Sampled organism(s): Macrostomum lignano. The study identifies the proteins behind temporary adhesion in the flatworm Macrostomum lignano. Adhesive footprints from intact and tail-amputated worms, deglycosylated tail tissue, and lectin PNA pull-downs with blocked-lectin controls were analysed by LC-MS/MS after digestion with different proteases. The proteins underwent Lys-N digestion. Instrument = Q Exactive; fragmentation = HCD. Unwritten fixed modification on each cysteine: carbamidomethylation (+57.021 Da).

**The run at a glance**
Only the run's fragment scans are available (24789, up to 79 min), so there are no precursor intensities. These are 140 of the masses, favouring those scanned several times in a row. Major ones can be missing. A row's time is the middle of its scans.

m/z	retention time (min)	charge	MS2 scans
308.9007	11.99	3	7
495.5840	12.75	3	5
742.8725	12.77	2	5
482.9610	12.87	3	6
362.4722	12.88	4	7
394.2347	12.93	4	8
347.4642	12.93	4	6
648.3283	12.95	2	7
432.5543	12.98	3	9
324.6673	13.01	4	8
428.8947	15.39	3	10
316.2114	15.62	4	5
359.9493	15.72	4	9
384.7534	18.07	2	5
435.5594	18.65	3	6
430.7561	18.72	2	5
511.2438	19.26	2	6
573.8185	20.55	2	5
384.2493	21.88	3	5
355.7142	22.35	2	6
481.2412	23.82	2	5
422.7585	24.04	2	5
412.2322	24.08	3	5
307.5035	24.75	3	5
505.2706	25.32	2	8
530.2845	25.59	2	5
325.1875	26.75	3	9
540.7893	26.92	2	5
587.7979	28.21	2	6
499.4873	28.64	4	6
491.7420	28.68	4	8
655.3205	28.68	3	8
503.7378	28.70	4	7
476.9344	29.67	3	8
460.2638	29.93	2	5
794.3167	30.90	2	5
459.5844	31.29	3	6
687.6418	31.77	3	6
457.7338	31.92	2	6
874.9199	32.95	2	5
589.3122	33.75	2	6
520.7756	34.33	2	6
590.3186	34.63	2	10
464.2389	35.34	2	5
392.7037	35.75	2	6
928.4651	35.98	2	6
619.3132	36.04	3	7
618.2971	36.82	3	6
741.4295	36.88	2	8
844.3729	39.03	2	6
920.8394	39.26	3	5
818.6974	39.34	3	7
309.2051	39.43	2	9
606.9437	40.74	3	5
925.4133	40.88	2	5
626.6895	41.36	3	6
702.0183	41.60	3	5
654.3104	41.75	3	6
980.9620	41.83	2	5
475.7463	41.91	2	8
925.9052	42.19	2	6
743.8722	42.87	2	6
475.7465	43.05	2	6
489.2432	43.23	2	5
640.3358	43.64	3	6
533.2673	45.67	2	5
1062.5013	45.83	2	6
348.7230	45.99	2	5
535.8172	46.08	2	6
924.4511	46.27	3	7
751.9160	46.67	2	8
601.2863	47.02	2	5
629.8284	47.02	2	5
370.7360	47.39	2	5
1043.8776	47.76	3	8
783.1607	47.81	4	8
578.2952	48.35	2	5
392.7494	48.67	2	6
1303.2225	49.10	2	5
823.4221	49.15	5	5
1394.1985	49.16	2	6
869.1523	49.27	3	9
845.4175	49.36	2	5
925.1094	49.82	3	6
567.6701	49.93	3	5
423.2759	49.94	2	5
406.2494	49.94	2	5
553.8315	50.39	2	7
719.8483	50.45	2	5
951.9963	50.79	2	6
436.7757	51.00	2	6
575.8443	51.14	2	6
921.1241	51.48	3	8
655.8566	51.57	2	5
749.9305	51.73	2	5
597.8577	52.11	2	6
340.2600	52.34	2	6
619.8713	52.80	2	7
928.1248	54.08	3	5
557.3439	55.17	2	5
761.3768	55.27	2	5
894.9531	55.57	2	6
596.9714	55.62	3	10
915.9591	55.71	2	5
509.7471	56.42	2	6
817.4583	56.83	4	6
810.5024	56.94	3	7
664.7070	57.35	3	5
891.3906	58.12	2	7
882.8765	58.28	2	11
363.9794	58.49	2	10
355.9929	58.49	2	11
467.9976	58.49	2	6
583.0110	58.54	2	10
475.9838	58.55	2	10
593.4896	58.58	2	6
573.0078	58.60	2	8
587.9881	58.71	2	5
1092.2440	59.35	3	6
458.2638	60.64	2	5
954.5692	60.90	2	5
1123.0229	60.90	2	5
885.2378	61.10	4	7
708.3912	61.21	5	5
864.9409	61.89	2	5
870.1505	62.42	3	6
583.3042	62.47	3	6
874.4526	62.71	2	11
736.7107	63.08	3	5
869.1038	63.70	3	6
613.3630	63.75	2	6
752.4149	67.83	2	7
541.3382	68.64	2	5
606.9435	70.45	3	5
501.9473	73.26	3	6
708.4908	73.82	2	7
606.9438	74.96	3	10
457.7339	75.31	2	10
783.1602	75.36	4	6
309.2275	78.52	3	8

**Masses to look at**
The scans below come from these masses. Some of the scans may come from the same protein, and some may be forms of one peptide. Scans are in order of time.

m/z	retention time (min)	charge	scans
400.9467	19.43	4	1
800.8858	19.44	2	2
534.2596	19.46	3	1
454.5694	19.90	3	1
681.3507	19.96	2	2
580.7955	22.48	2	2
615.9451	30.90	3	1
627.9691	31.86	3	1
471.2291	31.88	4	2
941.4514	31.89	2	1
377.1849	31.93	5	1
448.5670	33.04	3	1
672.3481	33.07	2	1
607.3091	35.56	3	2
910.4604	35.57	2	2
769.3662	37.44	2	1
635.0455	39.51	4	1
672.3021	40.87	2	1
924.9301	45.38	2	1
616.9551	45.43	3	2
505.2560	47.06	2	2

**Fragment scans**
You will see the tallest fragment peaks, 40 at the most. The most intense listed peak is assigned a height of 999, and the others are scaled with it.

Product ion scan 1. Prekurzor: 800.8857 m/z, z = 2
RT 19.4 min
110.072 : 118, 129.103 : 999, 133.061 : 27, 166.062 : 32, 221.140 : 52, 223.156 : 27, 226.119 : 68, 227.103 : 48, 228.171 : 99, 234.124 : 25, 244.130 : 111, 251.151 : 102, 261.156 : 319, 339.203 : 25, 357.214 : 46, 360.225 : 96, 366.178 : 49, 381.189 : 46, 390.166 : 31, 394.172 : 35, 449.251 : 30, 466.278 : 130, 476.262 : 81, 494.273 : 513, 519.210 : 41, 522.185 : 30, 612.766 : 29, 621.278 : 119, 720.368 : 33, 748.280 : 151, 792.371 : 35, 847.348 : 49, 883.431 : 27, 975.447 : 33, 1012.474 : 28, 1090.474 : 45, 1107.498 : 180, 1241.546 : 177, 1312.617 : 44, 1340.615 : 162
Fragment ions:
- y1 +N, 133.061
- y2 +K, 261.156
- y3 +V, 360.225
- y9, 1107.498
- b2 +KD, 244.130
- b3 +L, 357.214
- b4 +H, 494.273
- b6 +PE, 720.368
- b7 +Y, 883.431
- b8 +E, 1012.474
- b10 +ND, 1241.546
- b10++, 621.278
- b11 +V, 1340.615
- y9-NH3, 1090.474
- b2-H2O, 226.119
- b2-NH3, 227.103
- b3-H2O, 339.203
- b4-H2O, 476.262
- b10-NH3++, 612.766
- a4, 466.278
- a11, 1312.617
- precursor-NH3++, 792.371
- internal-LH-CO, 223.156
- internal-VK, 228.171
- internal-LH, 251.151
- internal-DLH, 366.178
- internal-PEY, 390.166
- internal-PEYE, 519.210
- internal-YEND, 522.185
- internal-PEYEND, 748.280
- Imm-H, 110.072
Best candidate: KDLHPEYENDVKN
Estimated confidence: almost certain
From: Reticulocalbin-3 (A0A1I8IIN6)

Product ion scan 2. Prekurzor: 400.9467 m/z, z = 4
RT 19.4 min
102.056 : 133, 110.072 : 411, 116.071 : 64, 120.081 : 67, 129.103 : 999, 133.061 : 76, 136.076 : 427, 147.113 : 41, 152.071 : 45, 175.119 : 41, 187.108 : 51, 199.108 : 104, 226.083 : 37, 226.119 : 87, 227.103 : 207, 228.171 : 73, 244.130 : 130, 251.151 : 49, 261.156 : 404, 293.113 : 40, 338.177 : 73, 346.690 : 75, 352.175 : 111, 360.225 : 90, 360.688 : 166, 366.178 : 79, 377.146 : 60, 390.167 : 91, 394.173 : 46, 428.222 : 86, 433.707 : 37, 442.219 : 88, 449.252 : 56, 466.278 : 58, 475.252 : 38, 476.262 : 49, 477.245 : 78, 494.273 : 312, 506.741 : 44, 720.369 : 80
The same neutral mass as scan 1, in a different charge state and at about the same time. The peaks in common include that scan's b2, b4, b6, y1, y2 and y3.
Fragment ions:
- y1 +N, 133.061
- y2 +K, 261.156
- y3 +V, 360.225
- y4 +D, 475.252
- b2 +KD, 244.130
- b4 +LH, 494.273
- b6 +PE, 720.369
- b6++, 360.688
- b7++ +Y, 442.219
- b8++ +E, 506.741
- b2-H2O, 226.119
- b2-NH3, 227.103
- b4-H2O, 476.262
- b4-NH3, 477.245
- b6-NH3++, 352.175
- b7-NH3++, 433.707
- a4, 466.278
- internal-VK, 228.171
- internal-LH, 251.151
- internal-EY, 293.113
- internal-DLH, 366.178
- internal-PEY, 390.167
- Imm-E, 102.056
- Imm-H, 110.072
- Imm-Y, 136.076
Best candidate: KDLHPEYENDVKN
Estimated confidence: almost certain
From: Reticulocalbin-3 (A0A1I8IIN6)

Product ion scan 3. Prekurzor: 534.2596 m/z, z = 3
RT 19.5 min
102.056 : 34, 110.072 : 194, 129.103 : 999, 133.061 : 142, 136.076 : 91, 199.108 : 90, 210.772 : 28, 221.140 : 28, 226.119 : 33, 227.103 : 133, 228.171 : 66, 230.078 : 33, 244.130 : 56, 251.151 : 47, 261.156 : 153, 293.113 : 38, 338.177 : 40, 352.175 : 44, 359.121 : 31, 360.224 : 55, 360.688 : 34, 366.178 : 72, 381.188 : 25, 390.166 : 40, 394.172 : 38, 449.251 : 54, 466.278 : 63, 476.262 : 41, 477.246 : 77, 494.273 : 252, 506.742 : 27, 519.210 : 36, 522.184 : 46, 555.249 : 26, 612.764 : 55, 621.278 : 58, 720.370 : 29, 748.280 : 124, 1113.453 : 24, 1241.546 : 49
Same neutral mass as scan 1, in a different charge state and at about the same time. Recurring here: that scan's b2, b4, b6, b10, b10++, y1, y2 and y3.
Fragment ions:
- y1 +N, 133.061
- y2 +K, 261.156
- y3 +V, 360.224
- b2 +KD, 244.130
- b4 +LH, 494.273
- b6 +PE, 720.370
- b6++, 360.688
- b8++ +YE, 506.742
- b10 +ND, 1241.546
- b10++, 621.278
- b2-H2O, 226.119
- b2-NH3, 227.103
- b4-H2O, 476.262
- b4-NH3, 477.246
- b6-NH3++, 352.175
- b9-NH3++, 555.249
- b10-NH3++, 612.764
- a4, 466.278
- internal-VK, 228.171
- internal-ND, 230.078
- internal-LH, 251.151
- internal-EY, 293.113
- internal-END, 359.121
- internal-DLH, 366.178
- internal-PEY, 390.166
- internal-PEYE, 519.210
- internal-YEND, 522.184
- internal-PEYEND, 748.280
- Imm-E, 102.056
- Imm-H, 110.072
- Imm-Y, 136.076
Best candidate: KDLHPEYENDVKN
Estimated confidence: almost certain
From: Reticulocalbin-3 (A0A1I8IIN6)

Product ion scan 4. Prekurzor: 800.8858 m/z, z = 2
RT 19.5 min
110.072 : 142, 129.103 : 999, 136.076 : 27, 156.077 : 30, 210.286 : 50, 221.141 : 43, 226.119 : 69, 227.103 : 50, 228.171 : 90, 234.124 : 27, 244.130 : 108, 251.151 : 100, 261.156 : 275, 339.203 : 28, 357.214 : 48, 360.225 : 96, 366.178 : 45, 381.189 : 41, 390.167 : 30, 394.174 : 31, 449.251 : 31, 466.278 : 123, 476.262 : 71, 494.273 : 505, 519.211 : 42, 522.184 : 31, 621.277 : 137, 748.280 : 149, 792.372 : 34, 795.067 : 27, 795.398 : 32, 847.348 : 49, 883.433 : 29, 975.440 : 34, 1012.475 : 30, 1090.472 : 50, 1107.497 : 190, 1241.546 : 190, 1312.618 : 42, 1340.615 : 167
Same neutral mass as scan 3, in a different charge state and at about the same time. Recurring here: scan 3's b2, b4, b10, b10++, y2 and y3.
Fragment ions:
- y2 +KN, 261.156
- y3 +V, 360.225
- y9, 1107.497
- b2 +KD, 244.130
- b3 +L, 357.214
- b4 +H, 494.273
- b7 +PEY, 883.433
- b8 +E, 1012.475
- b10 +ND, 1241.546
- b10++, 621.277
- b11 +V, 1340.615
- y9-NH3, 1090.472
- b2-H2O, 226.119
- b2-NH3, 227.103
- b3-H2O, 339.203
- b4-H2O, 476.262
- a4, 466.278
- a11, 1312.618
- precursor-NH3++, 792.372
- internal-VK, 228.171
- internal-LH, 251.151
- internal-DLH, 366.178
- internal-PEY, 390.167
- internal-PEYE, 519.211
- internal-YEND, 522.184
- internal-PEYEND, 748.280
- Imm-H, 110.072
- Imm-Y, 136.076
Best candidate: KDLHPEYENDVKN
Estimated confidence: almost certain
From: Reticulocalbin-3 (A0A1I8IIN6)

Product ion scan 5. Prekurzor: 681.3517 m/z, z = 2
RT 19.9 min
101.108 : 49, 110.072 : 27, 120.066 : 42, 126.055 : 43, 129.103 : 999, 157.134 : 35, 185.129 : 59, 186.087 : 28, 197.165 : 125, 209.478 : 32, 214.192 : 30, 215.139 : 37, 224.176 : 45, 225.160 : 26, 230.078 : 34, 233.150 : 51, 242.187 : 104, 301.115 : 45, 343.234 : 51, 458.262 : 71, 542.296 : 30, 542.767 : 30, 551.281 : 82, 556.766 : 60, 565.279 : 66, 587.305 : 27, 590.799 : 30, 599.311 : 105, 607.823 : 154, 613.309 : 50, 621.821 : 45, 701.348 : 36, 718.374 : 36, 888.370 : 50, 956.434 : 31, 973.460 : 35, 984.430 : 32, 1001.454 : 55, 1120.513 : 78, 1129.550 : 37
Fragment ions:
- y1 +T, 120.066
- y2 +L, 233.150
- y10, 1120.513
- b2 +KI, 242.187
- b3 +T, 343.234
- b4 +D, 458.262
- b5 +E, 587.305
- b6 +N, 701.348
- b10, 1129.550
- b10++, 565.279
- b11++ +L, 621.821
- y2-H2O, 215.139
- y9-H2O, 1001.454
- b2-H2O, 224.176
- b2-NH3, 225.160
- b10-NH3++, 556.766
- b11-NH3++, 613.309
- a1, 101.108
- a2, 214.192
- internal-DNA, 301.115
Best candidate: KITDENKDNALT
Estimated confidence: almost certain
From: Reticulocalbin-3 (A0A1I8IIN6)

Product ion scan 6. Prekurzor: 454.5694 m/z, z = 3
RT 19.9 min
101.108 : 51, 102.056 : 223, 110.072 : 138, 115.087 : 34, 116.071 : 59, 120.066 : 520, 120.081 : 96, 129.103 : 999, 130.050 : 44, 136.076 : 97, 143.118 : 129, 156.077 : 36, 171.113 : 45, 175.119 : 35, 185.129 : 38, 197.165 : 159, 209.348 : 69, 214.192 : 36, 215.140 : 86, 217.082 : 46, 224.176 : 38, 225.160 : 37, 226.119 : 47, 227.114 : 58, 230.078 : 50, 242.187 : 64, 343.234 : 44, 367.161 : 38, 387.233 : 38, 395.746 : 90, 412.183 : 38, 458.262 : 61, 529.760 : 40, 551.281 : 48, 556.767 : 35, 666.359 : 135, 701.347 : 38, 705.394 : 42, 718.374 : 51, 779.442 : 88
The same neutral mass as scan 5, at another charge and at about the same time. The peaks in common include that scan's b2, b3, b4, b6 and y1.
Fragment ions:
- y1 +T, 120.066
- b2 +KI, 242.187
- b3 +T, 343.234
- b4 +D, 458.262
- b6 +EN, 701.347
- b9++ +KDN, 529.760
- y1-H2O, 102.056
- y2-H2O, 215.140
- b2-H2O, 224.176
- b2-NH3, 225.160
- b10-NH3++, 556.767
- a1, 101.108
- a2, 214.192
Best candidate: KITDENKDNALT
Estimated confidence: almost certain
From: Reticulocalbin-3 (A0A1I8IIN6)

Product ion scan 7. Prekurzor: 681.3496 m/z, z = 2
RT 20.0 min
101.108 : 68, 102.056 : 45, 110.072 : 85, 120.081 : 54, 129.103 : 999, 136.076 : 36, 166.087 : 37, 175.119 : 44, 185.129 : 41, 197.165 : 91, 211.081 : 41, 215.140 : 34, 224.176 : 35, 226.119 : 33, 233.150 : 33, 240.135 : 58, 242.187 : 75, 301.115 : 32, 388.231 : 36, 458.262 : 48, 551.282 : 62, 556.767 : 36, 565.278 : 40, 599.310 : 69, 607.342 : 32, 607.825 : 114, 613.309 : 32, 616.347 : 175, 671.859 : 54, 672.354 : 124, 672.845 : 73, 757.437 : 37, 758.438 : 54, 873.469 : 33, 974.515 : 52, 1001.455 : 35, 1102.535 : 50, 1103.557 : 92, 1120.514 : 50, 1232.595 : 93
Same precursor as scan 5 and at about the same time. Recurring here: that scan's b2, b4, b10++, y2 and y10.
Fragment ions:
- y2 +LT, 233.150
- y10, 1120.514
- b2 +KI, 242.187
- b4 +TD, 458.262
- b10++, 565.278
- y1-H2O, 102.056
- y2-H2O, 215.140
- y9-H2O, 1001.455
- b2-H2O, 224.176
- b10-NH3++, 556.767
- b11-NH3++, 613.309
- a1, 101.108
- internal-DNA, 301.115
Best candidate: KITDENKDNALT
Estimated confidence: highly likely
From: Reticulocalbin-3 (A0A1I8IIN6)

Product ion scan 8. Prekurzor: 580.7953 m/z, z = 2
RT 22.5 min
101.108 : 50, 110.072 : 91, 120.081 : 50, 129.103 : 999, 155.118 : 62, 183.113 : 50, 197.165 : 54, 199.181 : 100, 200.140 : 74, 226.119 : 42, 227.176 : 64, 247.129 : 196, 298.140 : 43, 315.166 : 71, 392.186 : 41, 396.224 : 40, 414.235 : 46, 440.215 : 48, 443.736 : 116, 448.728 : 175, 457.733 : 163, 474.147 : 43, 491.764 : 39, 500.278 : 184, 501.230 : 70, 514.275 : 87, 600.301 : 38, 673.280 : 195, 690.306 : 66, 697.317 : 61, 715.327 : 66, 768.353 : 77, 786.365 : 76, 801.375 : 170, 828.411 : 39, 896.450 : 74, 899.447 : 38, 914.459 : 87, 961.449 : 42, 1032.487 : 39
Fragment ions:
- y2 +LN[Deamidated], 247.129
- y9, 961.449
- y10 +A, 1032.487
- b2 +KA, 200.140
- b3 +D, 315.166
- b5 +AD, 501.230
- b7 +GD, 673.280
- b8 +K, 801.375
- b9 +L, 914.459
- b9++, 457.733
- b10++ +L, 514.275
- y8-H2O, 828.411
- b2-NH3, 183.113
- b3-NH3, 298.140
- b8-H2O++, 392.186
- b9-H2O, 896.450
- b9-H2O++, 448.728
- a1, 101.108
- internal-LL-CO, 199.181
- internal-LL, 227.176
- internal-GDKL, 414.235
Best candidate: KADADGDKLLN[Deamidated]
Estimated confidence: almost certain
From: Reticulocalbin-3 (A0A1I8IIN6)

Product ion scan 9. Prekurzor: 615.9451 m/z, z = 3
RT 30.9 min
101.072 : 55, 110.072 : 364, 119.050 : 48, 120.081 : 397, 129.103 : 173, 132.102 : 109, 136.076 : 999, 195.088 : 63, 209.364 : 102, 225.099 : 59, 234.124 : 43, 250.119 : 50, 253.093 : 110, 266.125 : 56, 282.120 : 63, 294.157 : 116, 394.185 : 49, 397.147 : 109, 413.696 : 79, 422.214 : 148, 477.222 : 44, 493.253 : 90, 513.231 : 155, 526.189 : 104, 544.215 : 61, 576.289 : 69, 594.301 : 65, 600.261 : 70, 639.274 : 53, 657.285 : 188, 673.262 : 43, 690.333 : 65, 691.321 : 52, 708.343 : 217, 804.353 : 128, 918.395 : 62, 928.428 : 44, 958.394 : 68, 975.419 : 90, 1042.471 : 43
Fragment ions:
- y1 +L, 132.102
- y4 +HDE, 513.231
- y5 +S, 600.261
- y6 +G, 657.285
- y7 +F, 804.353
- y8 +N, 918.395
- y9 +G, 975.419
- b3 +VGH, 294.157
- b4 +Q, 422.214
- b5 +A, 493.253
- b6 +T, 594.301
- b7 +N, 708.343
- b9 +YG, 928.428
- b10 +N, 1042.471
- y6-H2O, 639.274
- y9-NH3, 958.394
- b6-H2O, 576.289
- b7-H2O, 690.333
- b7-NH3, 691.321
- a2, 129.103
- internal-GH, 195.088
- internal-SH, 225.099
- internal-HD, 253.093
- internal-HQ, 266.125
- internal-GSH, 282.120
- internal-GHQA, 394.185
- internal-GSHD, 397.147
- Imm-Q, 101.072
- Imm-H, 110.072
- Imm-F, 120.081
- Imm-Y, 136.076
Best candidate: VGHQATNYGNFGSHDEL
Estimated confidence: almost certain
From: Reticulocalbin-3 (A0A1I8IIN6)

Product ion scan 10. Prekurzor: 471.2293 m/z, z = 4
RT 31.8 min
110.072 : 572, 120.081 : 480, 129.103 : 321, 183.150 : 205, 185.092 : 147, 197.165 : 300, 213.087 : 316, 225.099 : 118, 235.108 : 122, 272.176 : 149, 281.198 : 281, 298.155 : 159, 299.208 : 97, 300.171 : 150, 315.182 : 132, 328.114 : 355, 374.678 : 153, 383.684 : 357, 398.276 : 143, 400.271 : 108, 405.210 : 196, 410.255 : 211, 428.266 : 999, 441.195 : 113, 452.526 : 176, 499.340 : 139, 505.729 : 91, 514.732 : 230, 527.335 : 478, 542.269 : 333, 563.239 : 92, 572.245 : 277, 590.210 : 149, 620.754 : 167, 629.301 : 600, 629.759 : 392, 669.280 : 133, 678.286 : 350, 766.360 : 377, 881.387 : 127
Fragment ions:
- y3 +RET, 405.210
- y4 +H, 542.269
- y5 +S, 629.301
- y6 +H, 766.360
- y6++, 383.684
- y7 +D, 881.387
- y7++, 441.195
- y8++ +F, 514.732
- y9++ +D, 572.245
- y10++ +D, 629.759
- y11++ +P, 678.286
- y11+++, 452.526
- b2 +KW, 315.182
- b3 +I, 428.266
- b4 +V, 527.335
- y6-H2O++, 374.678
- y8-H2O++, 505.729
- y9-H2O++, 563.239
- y10-H2O++, 620.754
- y11-H2O++, 669.280
- b2-NH3, 298.155
- b3-H2O, 410.255
- a3, 400.271
- a4, 499.340
- internal-PD-CO, 185.092
- internal-PD, 213.087
- internal-HS, 225.099
- internal-WI-CO, 272.176
- internal-WI, 300.171
- internal-PDD, 328.114
- internal-PDDFD, 590.210
- Imm-H, 110.072
- Imm-F, 120.081
Best candidate: KWIVPDDFDHSHRET
Estimated confidence: almost certain
From: Reticulocalbin-3 (A0A1I8IIN6)

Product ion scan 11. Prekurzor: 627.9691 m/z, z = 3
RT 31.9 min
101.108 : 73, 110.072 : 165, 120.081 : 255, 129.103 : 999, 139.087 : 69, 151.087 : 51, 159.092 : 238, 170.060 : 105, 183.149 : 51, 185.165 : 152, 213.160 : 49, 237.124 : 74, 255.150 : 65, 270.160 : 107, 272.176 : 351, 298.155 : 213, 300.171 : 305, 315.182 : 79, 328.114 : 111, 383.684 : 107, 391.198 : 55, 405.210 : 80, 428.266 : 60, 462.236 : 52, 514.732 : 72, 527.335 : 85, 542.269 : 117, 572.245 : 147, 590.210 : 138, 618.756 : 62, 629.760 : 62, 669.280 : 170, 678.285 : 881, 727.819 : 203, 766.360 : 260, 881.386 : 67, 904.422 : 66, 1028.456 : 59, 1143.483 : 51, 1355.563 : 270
Same neutral mass as scan 10, at another charge and at about the same time. The peaks in common include that scan's y4, y6, y6++, y7, y8++, y9++, y10++ and y11++.
Fragment ions:
- y3 +RET, 405.210
- y4 +H, 542.269
- y6 +HS, 766.360
- y6++, 383.684
- y7 +D, 881.386
- y8 +F, 1028.456
- y8++, 514.732
- y9 +D, 1143.483
- y9++, 572.245
- y10++ +D, 629.760
- y11 +P, 1355.563
- y11++, 678.285
- y12++ +V, 727.819
- b2 +KW, 315.182
- b3 +I, 428.266
- b4 +V, 527.335
- y11-H2O++, 669.280
- b2-NH3, 298.155
- a1, 101.108
- internal-IV-CO, 185.165
- internal-IV, 213.160
- internal-WI-CO, 272.176
- internal-WI, 300.171
- internal-PDD, 328.114
- internal-PDDFD, 590.210
- Imm-H, 110.072
- Imm-F, 120.081
- Imm-W, 159.092
Best candidate: KWIVPDDFDHSHRET
Estimated confidence: almost certain
From: Reticulocalbin-3 (A0A1I8IIN6)

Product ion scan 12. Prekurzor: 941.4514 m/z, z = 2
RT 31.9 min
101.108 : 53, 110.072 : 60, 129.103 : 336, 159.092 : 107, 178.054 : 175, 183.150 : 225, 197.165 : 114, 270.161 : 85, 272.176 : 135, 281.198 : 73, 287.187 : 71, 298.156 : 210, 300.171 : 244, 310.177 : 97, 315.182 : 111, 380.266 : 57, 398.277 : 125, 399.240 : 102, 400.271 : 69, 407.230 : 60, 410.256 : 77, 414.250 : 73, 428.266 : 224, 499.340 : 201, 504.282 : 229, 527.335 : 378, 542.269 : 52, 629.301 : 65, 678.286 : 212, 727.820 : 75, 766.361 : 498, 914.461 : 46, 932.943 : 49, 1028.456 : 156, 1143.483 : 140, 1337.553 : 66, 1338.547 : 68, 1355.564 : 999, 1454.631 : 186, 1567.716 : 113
The same neutral mass as scan 10, in a different charge state and at about the same time. Recurring here: that scan's b2, b3, b4, y4, y5, y6 and y11++.
Fragment ions:
- y4, 542.269
- y5 +S, 629.301
- y6 +H, 766.361
- y8 +FD, 1028.456
- y9 +D, 1143.483
- y11 +PD, 1355.564
- y11++, 678.286
- y12 +V, 1454.631
- y12++, 727.820
- y13 +I, 1567.716
- b2 +KW, 315.182
- b3 +I, 428.266
- b4 +V, 527.335
- y11-H2O, 1337.553
- y11-NH3, 1338.547
- b2-NH3, 298.156
- b3-H2O, 410.256
- a1, 101.108
- a2, 287.187
- a3, 400.271
- a4, 499.340
- precursor-NH3++, 932.943
- internal-WI-CO, 272.176
- internal-WI, 300.171
- internal-WIV, 399.240
- Imm-H, 110.072
- Imm-W, 159.092
Best candidate: KWIVPDDFDHSHRET
Estimated confidence: almost certain
From: Reticulocalbin-3 (A0A1I8IIN6)

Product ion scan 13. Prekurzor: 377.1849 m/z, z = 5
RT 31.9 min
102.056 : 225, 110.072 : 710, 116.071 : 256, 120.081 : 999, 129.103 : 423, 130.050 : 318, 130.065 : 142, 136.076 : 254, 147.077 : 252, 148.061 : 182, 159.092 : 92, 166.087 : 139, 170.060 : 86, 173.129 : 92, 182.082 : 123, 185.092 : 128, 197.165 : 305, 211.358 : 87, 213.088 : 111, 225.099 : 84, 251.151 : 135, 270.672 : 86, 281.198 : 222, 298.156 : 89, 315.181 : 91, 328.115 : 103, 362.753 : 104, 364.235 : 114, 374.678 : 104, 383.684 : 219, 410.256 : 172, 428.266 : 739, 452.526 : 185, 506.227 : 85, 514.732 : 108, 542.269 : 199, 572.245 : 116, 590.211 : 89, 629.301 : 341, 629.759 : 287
The same neutral mass as scan 10, in a different charge state and at about the same time. The peaks in common include scan 10's b3, y4, y5, y6++, y8++, y9++, y10++ and y11+++.
Fragment ions:
- y4, 542.269
- y5 +S, 629.301
- y6++ +H, 383.684
- y8++ +FD, 514.732
- y9++ +D, 572.245
- y10++ +D, 629.759
- y11+++ +P, 452.526
- b2 +KW, 315.181
- b3 +I, 428.266
- y1-H2O, 102.056
- y6-H2O++, 374.678
- b2-NH3, 298.156
- b3-H2O, 410.256
- internal-PD-CO, 185.092
- internal-PD, 213.088
- internal-HS, 225.099
- internal-PDD, 328.115
- internal-PDDFD, 590.211
- Imm-H, 110.072
- Imm-F, 120.081
- Imm-W, 159.092
Best candidate: KWIVPDDFDHSHRET
Estimated confidence: almost certain
From: Reticulocalbin-3 (A0A1I8IIN6)

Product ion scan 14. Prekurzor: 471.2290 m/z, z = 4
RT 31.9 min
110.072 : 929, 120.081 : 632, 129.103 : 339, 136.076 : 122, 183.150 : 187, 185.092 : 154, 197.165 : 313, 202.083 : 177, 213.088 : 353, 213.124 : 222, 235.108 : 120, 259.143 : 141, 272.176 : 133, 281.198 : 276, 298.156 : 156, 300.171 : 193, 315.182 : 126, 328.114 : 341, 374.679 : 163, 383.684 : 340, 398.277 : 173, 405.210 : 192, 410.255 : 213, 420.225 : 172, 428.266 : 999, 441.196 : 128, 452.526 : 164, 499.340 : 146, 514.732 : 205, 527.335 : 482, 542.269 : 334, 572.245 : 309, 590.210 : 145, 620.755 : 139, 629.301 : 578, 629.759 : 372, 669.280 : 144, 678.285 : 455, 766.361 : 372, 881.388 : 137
Same precursor as scan 10 and at about the same time. The peaks in common include that scan's y6++, y7, y7++, y8++, y9++, y10++, y11++ and y11+++.
Fragment ions:
- y3 +RET, 405.210
- y4 +H, 542.269
- y5 +S, 629.301
- y6 +H, 766.361
- y6++, 383.684
- y7 +D, 881.388
- y7++, 441.196
- y8++ +F, 514.732
- y9++ +D, 572.245
- y10++ +D, 629.759
- y11++ +P, 678.285
- y11+++, 452.526
- b2 +KW, 315.182
- b3 +I, 428.266
- b4 +V, 527.335
- y6-H2O++, 374.679
- y10-H2O++, 620.755
- y11-H2O++, 669.280
- b2-NH3, 298.156
- b3-H2O, 410.255
- a4, 499.340
- internal-PD-CO, 185.092
- internal-PD, 213.088
- internal-WI-CO, 272.176
- internal-WI, 300.171
- internal-PDD, 328.114
- internal-PDDFD, 590.210
- Imm-H, 110.072
- Imm-F, 120.081
Best candidate: KWIVPDDFDHSHRET
Estimated confidence: almost certain
From: Reticulocalbin-3 (A0A1I8IIN6)

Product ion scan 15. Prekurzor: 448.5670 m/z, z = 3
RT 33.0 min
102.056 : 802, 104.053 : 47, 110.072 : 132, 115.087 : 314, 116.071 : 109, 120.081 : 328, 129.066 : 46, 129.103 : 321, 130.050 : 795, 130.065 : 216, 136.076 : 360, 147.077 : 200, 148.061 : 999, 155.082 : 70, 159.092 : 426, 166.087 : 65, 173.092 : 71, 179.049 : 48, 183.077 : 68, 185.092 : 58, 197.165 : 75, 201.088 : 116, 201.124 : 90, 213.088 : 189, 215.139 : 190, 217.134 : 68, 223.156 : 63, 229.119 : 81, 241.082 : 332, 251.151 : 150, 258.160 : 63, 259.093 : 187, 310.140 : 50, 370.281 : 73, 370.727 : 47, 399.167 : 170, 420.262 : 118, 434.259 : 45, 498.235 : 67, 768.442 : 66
Fragment ions:
- y1 +E, 148.061
- b2++ +KK, 129.103
- b3 +L, 370.281
- b6 +PDW, 768.442
- b7++ +V, 434.259
- y1-H2O, 130.050
- y2-H2O, 259.093
- internal-PDW, 399.167
- internal-PDWV, 498.235
- Imm-E, 102.056
- Imm-W, 159.092
Best candidate: KKLPDWVEAEE
Estimated confidence: almost certain
From: Reticulocalbin-3 (A0A1I8IIN6)

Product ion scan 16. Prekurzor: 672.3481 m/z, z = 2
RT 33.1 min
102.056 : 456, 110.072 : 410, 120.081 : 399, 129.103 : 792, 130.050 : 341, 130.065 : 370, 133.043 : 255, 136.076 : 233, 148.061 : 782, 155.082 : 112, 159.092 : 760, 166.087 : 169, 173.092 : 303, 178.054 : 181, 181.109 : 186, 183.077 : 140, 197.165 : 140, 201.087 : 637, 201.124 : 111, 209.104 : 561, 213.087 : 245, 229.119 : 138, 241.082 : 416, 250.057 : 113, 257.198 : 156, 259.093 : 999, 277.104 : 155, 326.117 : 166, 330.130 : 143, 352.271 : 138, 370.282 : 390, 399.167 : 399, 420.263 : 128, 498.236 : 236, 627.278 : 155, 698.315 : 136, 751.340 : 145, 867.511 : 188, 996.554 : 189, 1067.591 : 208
Fragment ions:
- y1 +E, 148.061
- y2 +E, 277.104
- b2 +KK, 257.198
- b3 +L, 370.282
- b7, 867.511
- b8 +E, 996.554
- b9 +A, 1067.591
- y1-H2O, 130.050
- y2-H2O, 259.093
- y3-H2O, 330.130
- b3-H2O, 352.271
- internal-PDW, 399.167
- internal-PDWV, 498.236
- internal-PDWVE, 627.278
- internal-PDWVEA, 698.315
- Imm-E, 102.056
- Imm-W, 159.092
Best candidate: KKLPDWVEAEE
Estimated confidence: almost certain
From: Reticulocalbin-3 (A0A1I8IIN6)

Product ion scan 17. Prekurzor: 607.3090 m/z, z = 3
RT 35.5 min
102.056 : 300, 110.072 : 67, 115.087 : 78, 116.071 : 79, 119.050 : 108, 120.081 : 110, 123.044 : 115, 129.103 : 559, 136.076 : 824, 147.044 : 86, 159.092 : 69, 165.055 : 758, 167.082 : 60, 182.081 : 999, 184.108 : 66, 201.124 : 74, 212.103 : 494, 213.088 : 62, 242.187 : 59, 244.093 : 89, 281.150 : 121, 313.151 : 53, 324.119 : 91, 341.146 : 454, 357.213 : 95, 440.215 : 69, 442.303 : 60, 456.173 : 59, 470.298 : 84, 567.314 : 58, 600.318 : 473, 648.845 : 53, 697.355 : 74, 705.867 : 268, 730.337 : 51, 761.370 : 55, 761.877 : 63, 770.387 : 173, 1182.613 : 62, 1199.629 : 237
Fragment ions:
- y1 +Y, 182.081
- y2 +V, 281.150
- b2 +KL, 242.187
- b3 +D, 357.213
- b4 +I, 470.298
- b11, 1199.629
- b11++, 600.318
- b12++ +P, 648.845
- b13++ +N, 705.867
- b14++ +E, 770.387
- b5-NH3, 567.314
- b13-NH3++, 697.355
- b14-NH3++, 761.877
- a4, 442.303
- internal-PN-CO, 184.108
- internal-SL, 201.124
- internal-PN, 212.103
- internal-DP, 213.088
- internal-NE, 244.093
- internal-PNE, 341.146
- internal-LDPN, 440.215
- internal-DPNE, 456.173
- Imm-E, 102.056
- Imm-Y, 136.076
Best candidate: KLDINKDGSLDPNEVY
Estimated confidence: almost certain
From: Reticulocalbin-3 (A0A1I8IIN6)

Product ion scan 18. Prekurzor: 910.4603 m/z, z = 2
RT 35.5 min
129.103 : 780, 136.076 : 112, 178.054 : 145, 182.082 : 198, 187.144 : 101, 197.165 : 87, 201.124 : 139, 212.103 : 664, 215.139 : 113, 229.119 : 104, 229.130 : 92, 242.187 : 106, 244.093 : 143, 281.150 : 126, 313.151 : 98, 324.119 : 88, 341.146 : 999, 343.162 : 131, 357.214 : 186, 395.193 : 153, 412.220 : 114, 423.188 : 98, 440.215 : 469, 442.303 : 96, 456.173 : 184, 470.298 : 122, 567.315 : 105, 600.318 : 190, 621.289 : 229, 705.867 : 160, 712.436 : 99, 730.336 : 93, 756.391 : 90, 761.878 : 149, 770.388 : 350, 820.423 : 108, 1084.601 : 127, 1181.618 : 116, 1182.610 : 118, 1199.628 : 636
The same neutral mass as scan 17, at another charge and at about the same time. Recurring here: that scan's b3, b4, b11, b11++, b13++, b14++, y1 and y2.
Fragment ions:
- y1 +Y, 182.082
- y2 +V, 281.150
- y5 +PNE, 621.289
- b2 +KL, 242.187
- b3 +D, 357.214
- b4 +I, 470.298
- b6 +NK, 712.436
- b10, 1084.601
- b11 +D, 1199.628
- b11++, 600.318
- b13++ +PN, 705.867
- b14++ +E, 770.388
- b5-NH3, 567.315
- b11-H2O, 1181.618
- b11-NH3, 1182.610
- b14-NH3++, 761.878
- a4, 442.303
- internal-PNE, 341.146
- internal-DIN, 343.162
- internal-LDPN, 440.215
- internal-DPNE, 456.173
- Imm-Y, 136.076
Best candidate: KLDINKDGSLDPNEVY
Estimated confidence: almost certain
From: Reticulocalbin-3 (A0A1I8IIN6)

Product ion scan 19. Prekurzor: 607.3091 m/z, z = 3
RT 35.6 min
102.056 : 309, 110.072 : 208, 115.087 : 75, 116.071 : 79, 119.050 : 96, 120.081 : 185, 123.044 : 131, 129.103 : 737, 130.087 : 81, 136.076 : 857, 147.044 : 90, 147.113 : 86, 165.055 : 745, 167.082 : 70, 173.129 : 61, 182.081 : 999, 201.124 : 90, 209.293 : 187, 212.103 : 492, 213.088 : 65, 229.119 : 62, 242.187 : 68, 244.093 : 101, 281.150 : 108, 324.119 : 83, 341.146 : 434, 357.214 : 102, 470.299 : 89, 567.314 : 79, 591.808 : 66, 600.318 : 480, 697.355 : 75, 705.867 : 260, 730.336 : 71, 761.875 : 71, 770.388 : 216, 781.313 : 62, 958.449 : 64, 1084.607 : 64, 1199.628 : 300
Same precursor as scan 17 and at about the same time. The peaks in common include scan 17's b3, b4, b11, b11++, b13++, b14++, y1 and y2.
Fragment ions:
- y1 +Y, 182.081
- y2 +V, 281.150
- b2 +KL, 242.187
- b3 +D, 357.214
- b4 +I, 470.299
- b10, 1084.607
- b11 +D, 1199.628
- b11++, 600.318
- b13++ +PN, 705.867
- b14++ +E, 770.388
- b5-NH3, 567.314
- b11-NH3++, 591.808
- b13-NH3++, 697.355
- b14-NH3++, 761.875
- internal-SL-CO, 173.129
- internal-SL, 201.124
- internal-PN, 212.103
- internal-DP, 213.088
- internal-LD, 229.119
- internal-NE, 244.093
- internal-PNE, 341.146
- Imm-E, 102.056
- Imm-Y, 136.076
Best candidate: KLDINKDGSLDPNEVY
Estimated confidence: almost certain
From: Reticulocalbin-3 (A0A1I8IIN6)

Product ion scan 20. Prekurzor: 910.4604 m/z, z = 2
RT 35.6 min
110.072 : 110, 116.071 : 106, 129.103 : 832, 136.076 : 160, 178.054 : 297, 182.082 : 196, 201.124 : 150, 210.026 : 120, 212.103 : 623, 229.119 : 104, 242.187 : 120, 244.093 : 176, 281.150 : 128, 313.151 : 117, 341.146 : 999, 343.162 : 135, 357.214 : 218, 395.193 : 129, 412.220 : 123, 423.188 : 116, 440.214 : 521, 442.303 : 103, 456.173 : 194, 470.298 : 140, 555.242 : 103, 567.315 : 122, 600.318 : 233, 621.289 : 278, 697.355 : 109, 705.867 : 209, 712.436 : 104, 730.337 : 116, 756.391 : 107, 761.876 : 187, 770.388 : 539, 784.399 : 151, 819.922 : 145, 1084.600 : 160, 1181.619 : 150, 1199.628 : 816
Same precursor as scan 18 and at about the same time. Recurring here: scan 18's b10, b11, b11++, b13++, b14++, y1, y2 and y5.
Fragment ions:
- y1 +Y, 182.082
- y2 +V, 281.150
- y5 +PNE, 621.289
- b2 +KL, 242.187
- b3 +D, 357.214
- b4 +I, 470.298
- b6 +NK, 712.436
- b10, 1084.600
- b11 +D, 1199.628
- b11++, 600.318
- b13++ +PN, 705.867
- b14++ +E, 770.388
- b15++ +V, 819.922
- b5-NH3, 567.315
- b11-H2O, 1181.619
- b13-NH3++, 697.355
- b14-NH3++, 761.876
- a4, 442.303
- internal-SL, 201.124
- internal-PN, 212.103
- internal-LD, 229.119
- internal-NE, 244.093
- internal-PNE, 341.146
- internal-DIN, 343.162
- internal-LDPN, 440.214
- internal-DPNE, 456.173
- Imm-Y, 136.076
Best candidate: KLDINKDGSLDPNEVY
Estimated confidence: almost certain
From: Reticulocalbin-3 (A0A1I8IIN6)

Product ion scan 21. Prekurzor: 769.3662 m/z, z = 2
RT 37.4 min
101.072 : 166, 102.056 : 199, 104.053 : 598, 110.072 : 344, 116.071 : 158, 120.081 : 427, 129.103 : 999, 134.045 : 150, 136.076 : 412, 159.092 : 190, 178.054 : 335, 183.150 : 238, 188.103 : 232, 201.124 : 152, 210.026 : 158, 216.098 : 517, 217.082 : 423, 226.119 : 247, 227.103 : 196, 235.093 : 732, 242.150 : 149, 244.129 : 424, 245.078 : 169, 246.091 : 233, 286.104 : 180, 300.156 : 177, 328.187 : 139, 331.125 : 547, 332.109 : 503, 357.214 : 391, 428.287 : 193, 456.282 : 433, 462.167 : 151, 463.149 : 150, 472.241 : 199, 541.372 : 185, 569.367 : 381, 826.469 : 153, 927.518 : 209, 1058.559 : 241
Fragment ions:
- y1 +D, 134.045
- y2 +T, 235.093
- b2 +KD, 244.129
- b3 +I, 357.214
- b4 +V, 456.282
- b5 +I, 569.367
- b7 +QE, 826.469
- b8 +T, 927.518
- b9 +M, 1058.559
- y2-H2O, 217.082
- y3-H2O, 331.125
- y3-NH3, 332.109
- y4-H2O, 462.167
- y4-NH3, 463.149
- b2-H2O, 226.119
- b2-NH3, 227.103
- a4, 428.287
- a5, 541.372
- internal-NT-CO, 188.103
- internal-NT, 216.098
- internal-IQ, 242.150
- internal-MN, 246.091
- internal-DIV, 328.187
- internal-IQET, 472.241
- Imm-Q, 101.072
- Imm-E, 102.056
- Imm-M, 104.053
Best candidate: KDIVIQETMMNTD
Estimated confidence: almost certain
From: Reticulocalbin-3 (A0A1I8IIN6)

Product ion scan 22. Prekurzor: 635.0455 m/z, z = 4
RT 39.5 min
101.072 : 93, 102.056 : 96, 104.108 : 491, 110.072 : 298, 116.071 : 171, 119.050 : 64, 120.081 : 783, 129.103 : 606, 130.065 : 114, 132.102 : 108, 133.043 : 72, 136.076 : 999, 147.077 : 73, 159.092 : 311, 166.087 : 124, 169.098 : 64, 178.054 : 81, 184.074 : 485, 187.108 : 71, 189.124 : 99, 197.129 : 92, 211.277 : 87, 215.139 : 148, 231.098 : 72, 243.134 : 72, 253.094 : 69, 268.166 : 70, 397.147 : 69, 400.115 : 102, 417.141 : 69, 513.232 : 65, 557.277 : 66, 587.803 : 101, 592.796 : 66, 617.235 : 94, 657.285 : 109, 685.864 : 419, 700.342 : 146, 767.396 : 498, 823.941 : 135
Compared with scan 9, this peptide measures about 691.34 Da heavier. The peaks in common include scan 9's y1, y4 and y6.
Fragment ions:
- y1 +L, 132.102
- y4 +HDE, 513.232
- y6 +GS, 657.285
- b9++, 557.277
- b10++ +A, 592.796
- b12++ +TN, 700.342
- y2-H2O, 243.134
- internal-GSHD, 397.147
- Imm-Q, 101.072
- Imm-E, 102.056
- Imm-H, 110.072
- Imm-F, 120.081
- Imm-Y, 136.076
- Imm-W, 159.092
Best candidate: KWETFVGHQATNYGNFGSHDEL
Estimated confidence: highly likely
From: Reticulocalbin-3 (A0A1I8IIN6)

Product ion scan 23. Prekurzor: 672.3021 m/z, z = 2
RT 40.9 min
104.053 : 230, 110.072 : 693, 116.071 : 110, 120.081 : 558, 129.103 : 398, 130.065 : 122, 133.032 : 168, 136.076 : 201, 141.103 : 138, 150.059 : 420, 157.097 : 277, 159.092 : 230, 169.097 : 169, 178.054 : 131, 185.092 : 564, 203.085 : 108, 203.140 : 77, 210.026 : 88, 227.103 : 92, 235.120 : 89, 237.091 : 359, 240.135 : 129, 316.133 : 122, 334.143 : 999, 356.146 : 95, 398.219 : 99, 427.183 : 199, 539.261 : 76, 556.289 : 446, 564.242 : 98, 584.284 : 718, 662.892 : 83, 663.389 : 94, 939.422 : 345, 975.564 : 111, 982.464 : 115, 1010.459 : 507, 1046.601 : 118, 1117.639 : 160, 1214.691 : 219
Fragment ions:
- y1 +M, 150.059
- y2 +S, 237.091
- b3 +ADF, 334.143
- b5 +LH, 584.284
- b8 +PEE, 939.422
- b9 +A, 1010.459
- b3-H2O, 316.133
- a5, 556.289
- a9, 982.464
- internal-AP-CO, 141.103
- internal-PS-CO, 157.097
- internal-AP, 169.097
- internal-PS, 185.092
- internal-PE, 227.103
- internal-HP, 235.120
- internal-PEE, 356.146
- internal-FLH, 398.219
- internal-PEEA, 427.183
- Imm-M, 104.053
- Imm-H, 110.072
- Imm-F, 120.081
Best candidate: ADFLHPEEAPSM
Estimated confidence: almost certain
From: Reticulocalbin-3 (A0A1I8IIN6)

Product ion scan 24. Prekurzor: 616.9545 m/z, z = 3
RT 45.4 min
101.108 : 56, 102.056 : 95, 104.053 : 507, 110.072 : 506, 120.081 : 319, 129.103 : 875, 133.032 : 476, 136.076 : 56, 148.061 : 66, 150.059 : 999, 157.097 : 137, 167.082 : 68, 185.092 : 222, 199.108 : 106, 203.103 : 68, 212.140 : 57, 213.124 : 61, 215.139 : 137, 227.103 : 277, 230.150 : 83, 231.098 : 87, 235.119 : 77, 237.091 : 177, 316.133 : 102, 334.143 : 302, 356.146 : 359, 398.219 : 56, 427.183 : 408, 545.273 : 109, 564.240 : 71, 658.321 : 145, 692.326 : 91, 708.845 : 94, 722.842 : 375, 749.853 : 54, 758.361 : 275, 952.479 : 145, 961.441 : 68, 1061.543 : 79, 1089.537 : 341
Against scan 23, this peptide measures about 505.25 Da heavier. Shared peaks include that scan's y1 and y2. Moved by the same mass: that scan's b5 to 1089.537 (b9 here).
Fragment ions:
- y1 +M, 150.059
- y2 +S, 237.091
- y3 +P, 334.143
- b2 +KT, 230.150
- b6, 692.326
- b8 +FL, 952.479
- b9 +H, 1089.537
- b9++, 545.273
- b11++ +PE, 658.321
- b12++ +E, 722.842
- b13++ +A, 758.361
- y3-H2O, 316.133
- b2-H2O, 212.140
- b2-NH3, 213.124
- b13-NH3++, 749.853
- a1, 101.108
- a9, 1061.543
- internal-PS-CO, 157.097
- internal-PS-H2O, 167.082
- internal-PS, 185.092
- internal-PE-CO, 199.108
- internal-TE-CO, 203.103
- internal-PE, 227.103
- internal-TE, 231.098
- internal-HP, 235.119
- internal-PEE, 356.146
- internal-FLH, 398.219
- internal-PEEA, 427.183
- Imm-E, 102.056
- Imm-M, 104.053
- Imm-H, 110.072
- Imm-F, 120.081
Best candidate: KTEFADFLHPEEAPSM
Estimated confidence: almost certain
From: Reticulocalbin-3 (A0A1I8IIN6)

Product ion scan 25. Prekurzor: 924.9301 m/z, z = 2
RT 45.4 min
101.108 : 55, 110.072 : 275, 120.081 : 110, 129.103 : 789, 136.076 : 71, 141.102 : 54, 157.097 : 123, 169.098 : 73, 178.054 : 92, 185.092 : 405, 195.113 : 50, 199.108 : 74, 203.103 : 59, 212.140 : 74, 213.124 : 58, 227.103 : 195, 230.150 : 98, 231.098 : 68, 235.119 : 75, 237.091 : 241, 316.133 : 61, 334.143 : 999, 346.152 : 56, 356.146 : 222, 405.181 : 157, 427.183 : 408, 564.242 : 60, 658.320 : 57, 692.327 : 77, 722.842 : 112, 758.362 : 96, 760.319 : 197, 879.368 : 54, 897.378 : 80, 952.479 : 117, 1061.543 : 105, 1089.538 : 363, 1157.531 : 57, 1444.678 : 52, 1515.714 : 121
Same neutral mass as scan 24, at another charge and at about the same time. Recurring here: that scan's b6, b8, b9, b11++, b12++, b13++, y2 and y3.
Fragment ions:
- y2 +SM, 237.091
- y3 +P, 334.143
- y4 +A, 405.181
- y7 +PEE, 760.319
- y8 +H, 897.378
- y10 +FL, 1157.531
- b2 +KT, 230.150
- b6, 692.327
- b8 +FL, 952.479
- b9 +H, 1089.538
- b11++ +PE, 658.320
- b12 +E, 1444.678
- b12++, 722.842
- b13 +A, 1515.714
- b13++, 758.362
- y3-H2O, 316.133
- y8-H2O, 879.368
- b2-H2O, 212.140
- b2-NH3, 213.124
- a1, 101.108
- a9, 1061.543
- internal-AP-CO, 141.102
- internal-PS-CO, 157.097
- internal-AP, 169.098
- internal-PS, 185.092
- internal-PE-CO, 199.108
- internal-TE-CO, 203.103
- internal-PE, 227.103
- internal-TE, 231.098
- internal-HP, 235.119
- internal-PEE, 356.146
- internal-PEEA, 427.183
- Imm-H, 110.072
- Imm-F, 120.081
Best candidate: KTEFADFLHPEEAPSM
Estimated confidence: almost certain
From: Reticulocalbin-3 (A0A1I8IIN6)

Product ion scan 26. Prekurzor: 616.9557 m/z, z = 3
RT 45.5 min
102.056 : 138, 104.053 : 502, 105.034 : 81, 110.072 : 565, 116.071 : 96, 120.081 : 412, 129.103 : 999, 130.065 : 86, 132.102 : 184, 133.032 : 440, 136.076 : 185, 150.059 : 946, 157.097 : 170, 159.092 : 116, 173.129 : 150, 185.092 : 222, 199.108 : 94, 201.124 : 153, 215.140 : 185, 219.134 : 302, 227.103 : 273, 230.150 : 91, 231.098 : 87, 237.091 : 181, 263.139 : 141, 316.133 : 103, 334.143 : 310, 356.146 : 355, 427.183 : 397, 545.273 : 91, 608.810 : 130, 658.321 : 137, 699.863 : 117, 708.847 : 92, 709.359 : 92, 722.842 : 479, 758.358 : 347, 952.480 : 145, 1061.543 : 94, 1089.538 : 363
Same neutral mass as scan 25, at another charge and at about the same time. The peaks in common include scan 25's b2, b8, b9, b11++, b12++, b13++, y2 and y3.
Fragment ions:
- y1 +M, 150.059
- y2 +S, 237.091
- y3 +P, 334.143
- b2 +KT, 230.150
- b8, 952.480
- b9 +H, 1089.538
- b9++, 545.273
- b11++ +PE, 658.321
- b12++ +E, 722.842
- b13++ +A, 758.358
- y3-H2O, 316.133
- a9, 1061.543
- internal-PS-CO, 157.097
- internal-PS, 185.092
- internal-PE-CO, 199.108
- internal-PE, 227.103
- internal-TE, 231.098
- internal-PEE, 356.146
- internal-PEEA, 427.183
- Imm-E, 102.056
- Imm-M, 104.053
- Imm-H, 110.072
- Imm-F, 120.081
Best candidate: KTEFADFLHPEEAPSM
Estimated confidence: almost certain
From: Reticulocalbin-3 (A0A1I8IIN6)

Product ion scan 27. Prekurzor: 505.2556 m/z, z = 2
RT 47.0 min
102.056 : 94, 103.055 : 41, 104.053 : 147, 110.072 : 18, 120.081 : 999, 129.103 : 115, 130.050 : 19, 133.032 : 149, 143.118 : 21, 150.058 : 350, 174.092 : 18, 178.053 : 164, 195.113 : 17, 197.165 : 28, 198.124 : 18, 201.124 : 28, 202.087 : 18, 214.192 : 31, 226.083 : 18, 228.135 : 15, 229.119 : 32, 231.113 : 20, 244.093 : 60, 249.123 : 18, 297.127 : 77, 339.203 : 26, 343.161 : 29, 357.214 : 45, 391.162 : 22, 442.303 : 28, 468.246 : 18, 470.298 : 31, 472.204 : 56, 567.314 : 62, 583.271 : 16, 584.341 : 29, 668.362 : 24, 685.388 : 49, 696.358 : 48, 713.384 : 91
Fragment ions:
- y1 +M, 150.058
- y2 +F, 297.127
- b3 +KID, 357.214
- b4 +L, 470.298
- b5 +N, 584.341
- b6 +E, 713.384
- b3-H2O, 339.203
- b5-NH3, 567.314
- b6-NH3, 696.358
- a2, 214.192
- a4, 442.303
- a6, 685.388
- internal-ID-CO, 201.124
- internal-NE-H2O, 226.083
- internal-LN, 228.135
- internal-ID, 229.119
- internal-NE, 244.093
- internal-DLN, 343.161
- internal-NEF, 391.162
- internal-DLNE, 472.204
- Imm-E, 102.056
- Imm-M, 104.053
- Imm-F, 120.081
Best candidate: KIDLNEFM
Estimated confidence: almost certain
From: Reticulocalbin-3 (A0A1I8IIN6)

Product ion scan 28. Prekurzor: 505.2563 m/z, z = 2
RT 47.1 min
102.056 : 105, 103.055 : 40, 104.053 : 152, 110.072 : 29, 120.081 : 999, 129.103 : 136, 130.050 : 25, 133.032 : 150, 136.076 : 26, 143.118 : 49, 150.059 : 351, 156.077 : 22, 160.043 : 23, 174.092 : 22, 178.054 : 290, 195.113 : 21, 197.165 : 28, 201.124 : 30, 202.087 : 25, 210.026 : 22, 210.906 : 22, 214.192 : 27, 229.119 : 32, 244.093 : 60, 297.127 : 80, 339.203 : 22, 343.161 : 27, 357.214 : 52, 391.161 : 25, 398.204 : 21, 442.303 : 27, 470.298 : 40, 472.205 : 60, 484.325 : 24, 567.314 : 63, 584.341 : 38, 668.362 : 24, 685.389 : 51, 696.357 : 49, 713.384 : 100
Same precursor as scan 27 and at about the same time. The peaks in common include that scan's b3, b4, b5, b6, y1 and y2.
Fragment ions:
- y1 +M, 150.059
- y2 +F, 297.127
- b3 +KID, 357.214
- b4 +L, 470.298
- b5 +N, 584.341
- b6 +E, 713.384
- b3-H2O, 339.203
- b5-NH3, 567.314
- b6-NH3, 696.357
- a2, 214.192
- a4, 442.303
- a6, 685.389
- internal-ID-CO, 201.124
- internal-ID, 229.119
- internal-NE, 244.093
- internal-DLN, 343.161
- internal-NEF, 391.161
- internal-DLNE, 472.205
- Imm-E, 102.056
- Imm-M, 104.053
- Imm-F, 120.081
Best candidate: KIDLNEFM
Estimated confidence: almost certain
From: Reticulocalbin-3 (A0A1I8IIN6)

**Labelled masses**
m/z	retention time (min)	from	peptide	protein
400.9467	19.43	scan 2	KDLHPEYENDVKN	Reticulocalbin-3 (A0A1I8IIN6)
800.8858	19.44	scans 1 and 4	KDLHPEYENDVKN	Reticulocalbin-3 (A0A1I8IIN6)
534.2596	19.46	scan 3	KDLHPEYENDVKN	Reticulocalbin-3 (A0A1I8IIN6)
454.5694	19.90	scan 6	KITDENKDNALT	Reticulocalbin-3 (A0A1I8IIN6)
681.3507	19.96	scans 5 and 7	KITDENKDNALT	Reticulocalbin-3 (A0A1I8IIN6)
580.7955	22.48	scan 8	KADADGDKLLN[Deamidated]	Reticulocalbin-3 (A0A1I8IIN6)
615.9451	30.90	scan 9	VGHQATNYGNFGSHDEL	Reticulocalbin-3 (A0A1I8IIN6)
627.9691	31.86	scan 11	KWIVPDDFDHSHRET	Reticulocalbin-3 (A0A1I8IIN6)
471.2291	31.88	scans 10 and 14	KWIVPDDFDHSHRET	Reticulocalbin-3 (A0A1I8IIN6)
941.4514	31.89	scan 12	KWIVPDDFDHSHRET	Reticulocalbin-3 (A0A1I8IIN6)
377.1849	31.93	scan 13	KWIVPDDFDHSHRET	Reticulocalbin-3 (A0A1I8IIN6)
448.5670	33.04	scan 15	KKLPDWVEAEE	Reticulocalbin-3 (A0A1I8IIN6)
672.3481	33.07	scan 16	KKLPDWVEAEE	Reticulocalbin-3 (A0A1I8IIN6)
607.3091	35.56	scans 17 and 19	KLDINKDGSLDPNEVY	Reticulocalbin-3 (A0A1I8IIN6)
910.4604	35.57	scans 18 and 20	KLDINKDGSLDPNEVY	Reticulocalbin-3 (A0A1I8IIN6)
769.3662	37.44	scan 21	KDIVIQETMMNTD	Reticulocalbin-3 (A0A1I8IIN6)
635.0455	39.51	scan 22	KWETFVGHQATNYGNFGSHDEL	Reticulocalbin-3 (A0A1I8IIN6)
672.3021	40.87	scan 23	ADFLHPEEAPSM	Reticulocalbin-3 (A0A1I8IIN6)
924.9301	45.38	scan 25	KTEFADFLHPEEAPSM	Reticulocalbin-3 (A0A1I8IIN6)
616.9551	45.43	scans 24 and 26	KTEFADFLHPEEAPSM	Reticulocalbin-3 (A0A1I8IIN6)
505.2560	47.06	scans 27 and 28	KIDLNEFM	Reticulocalbin-3 (A0A1I8IIN6)

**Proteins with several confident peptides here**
- Scans 1, 2, 3, 4, 5, 6, 7, 8, 9, 10, 11, 12, 13, 14, 15, 16, 17, 18, 19, 20, 21, 22, 23, 24, 25, 26, 27 and 28: 12 peptides of Reticulocalbin-3 (A0A1I8IIN6). These scans cover residues 229-268, 274-294, 296-306, 312-342, 347-358 and 365-386 of its 386 residues.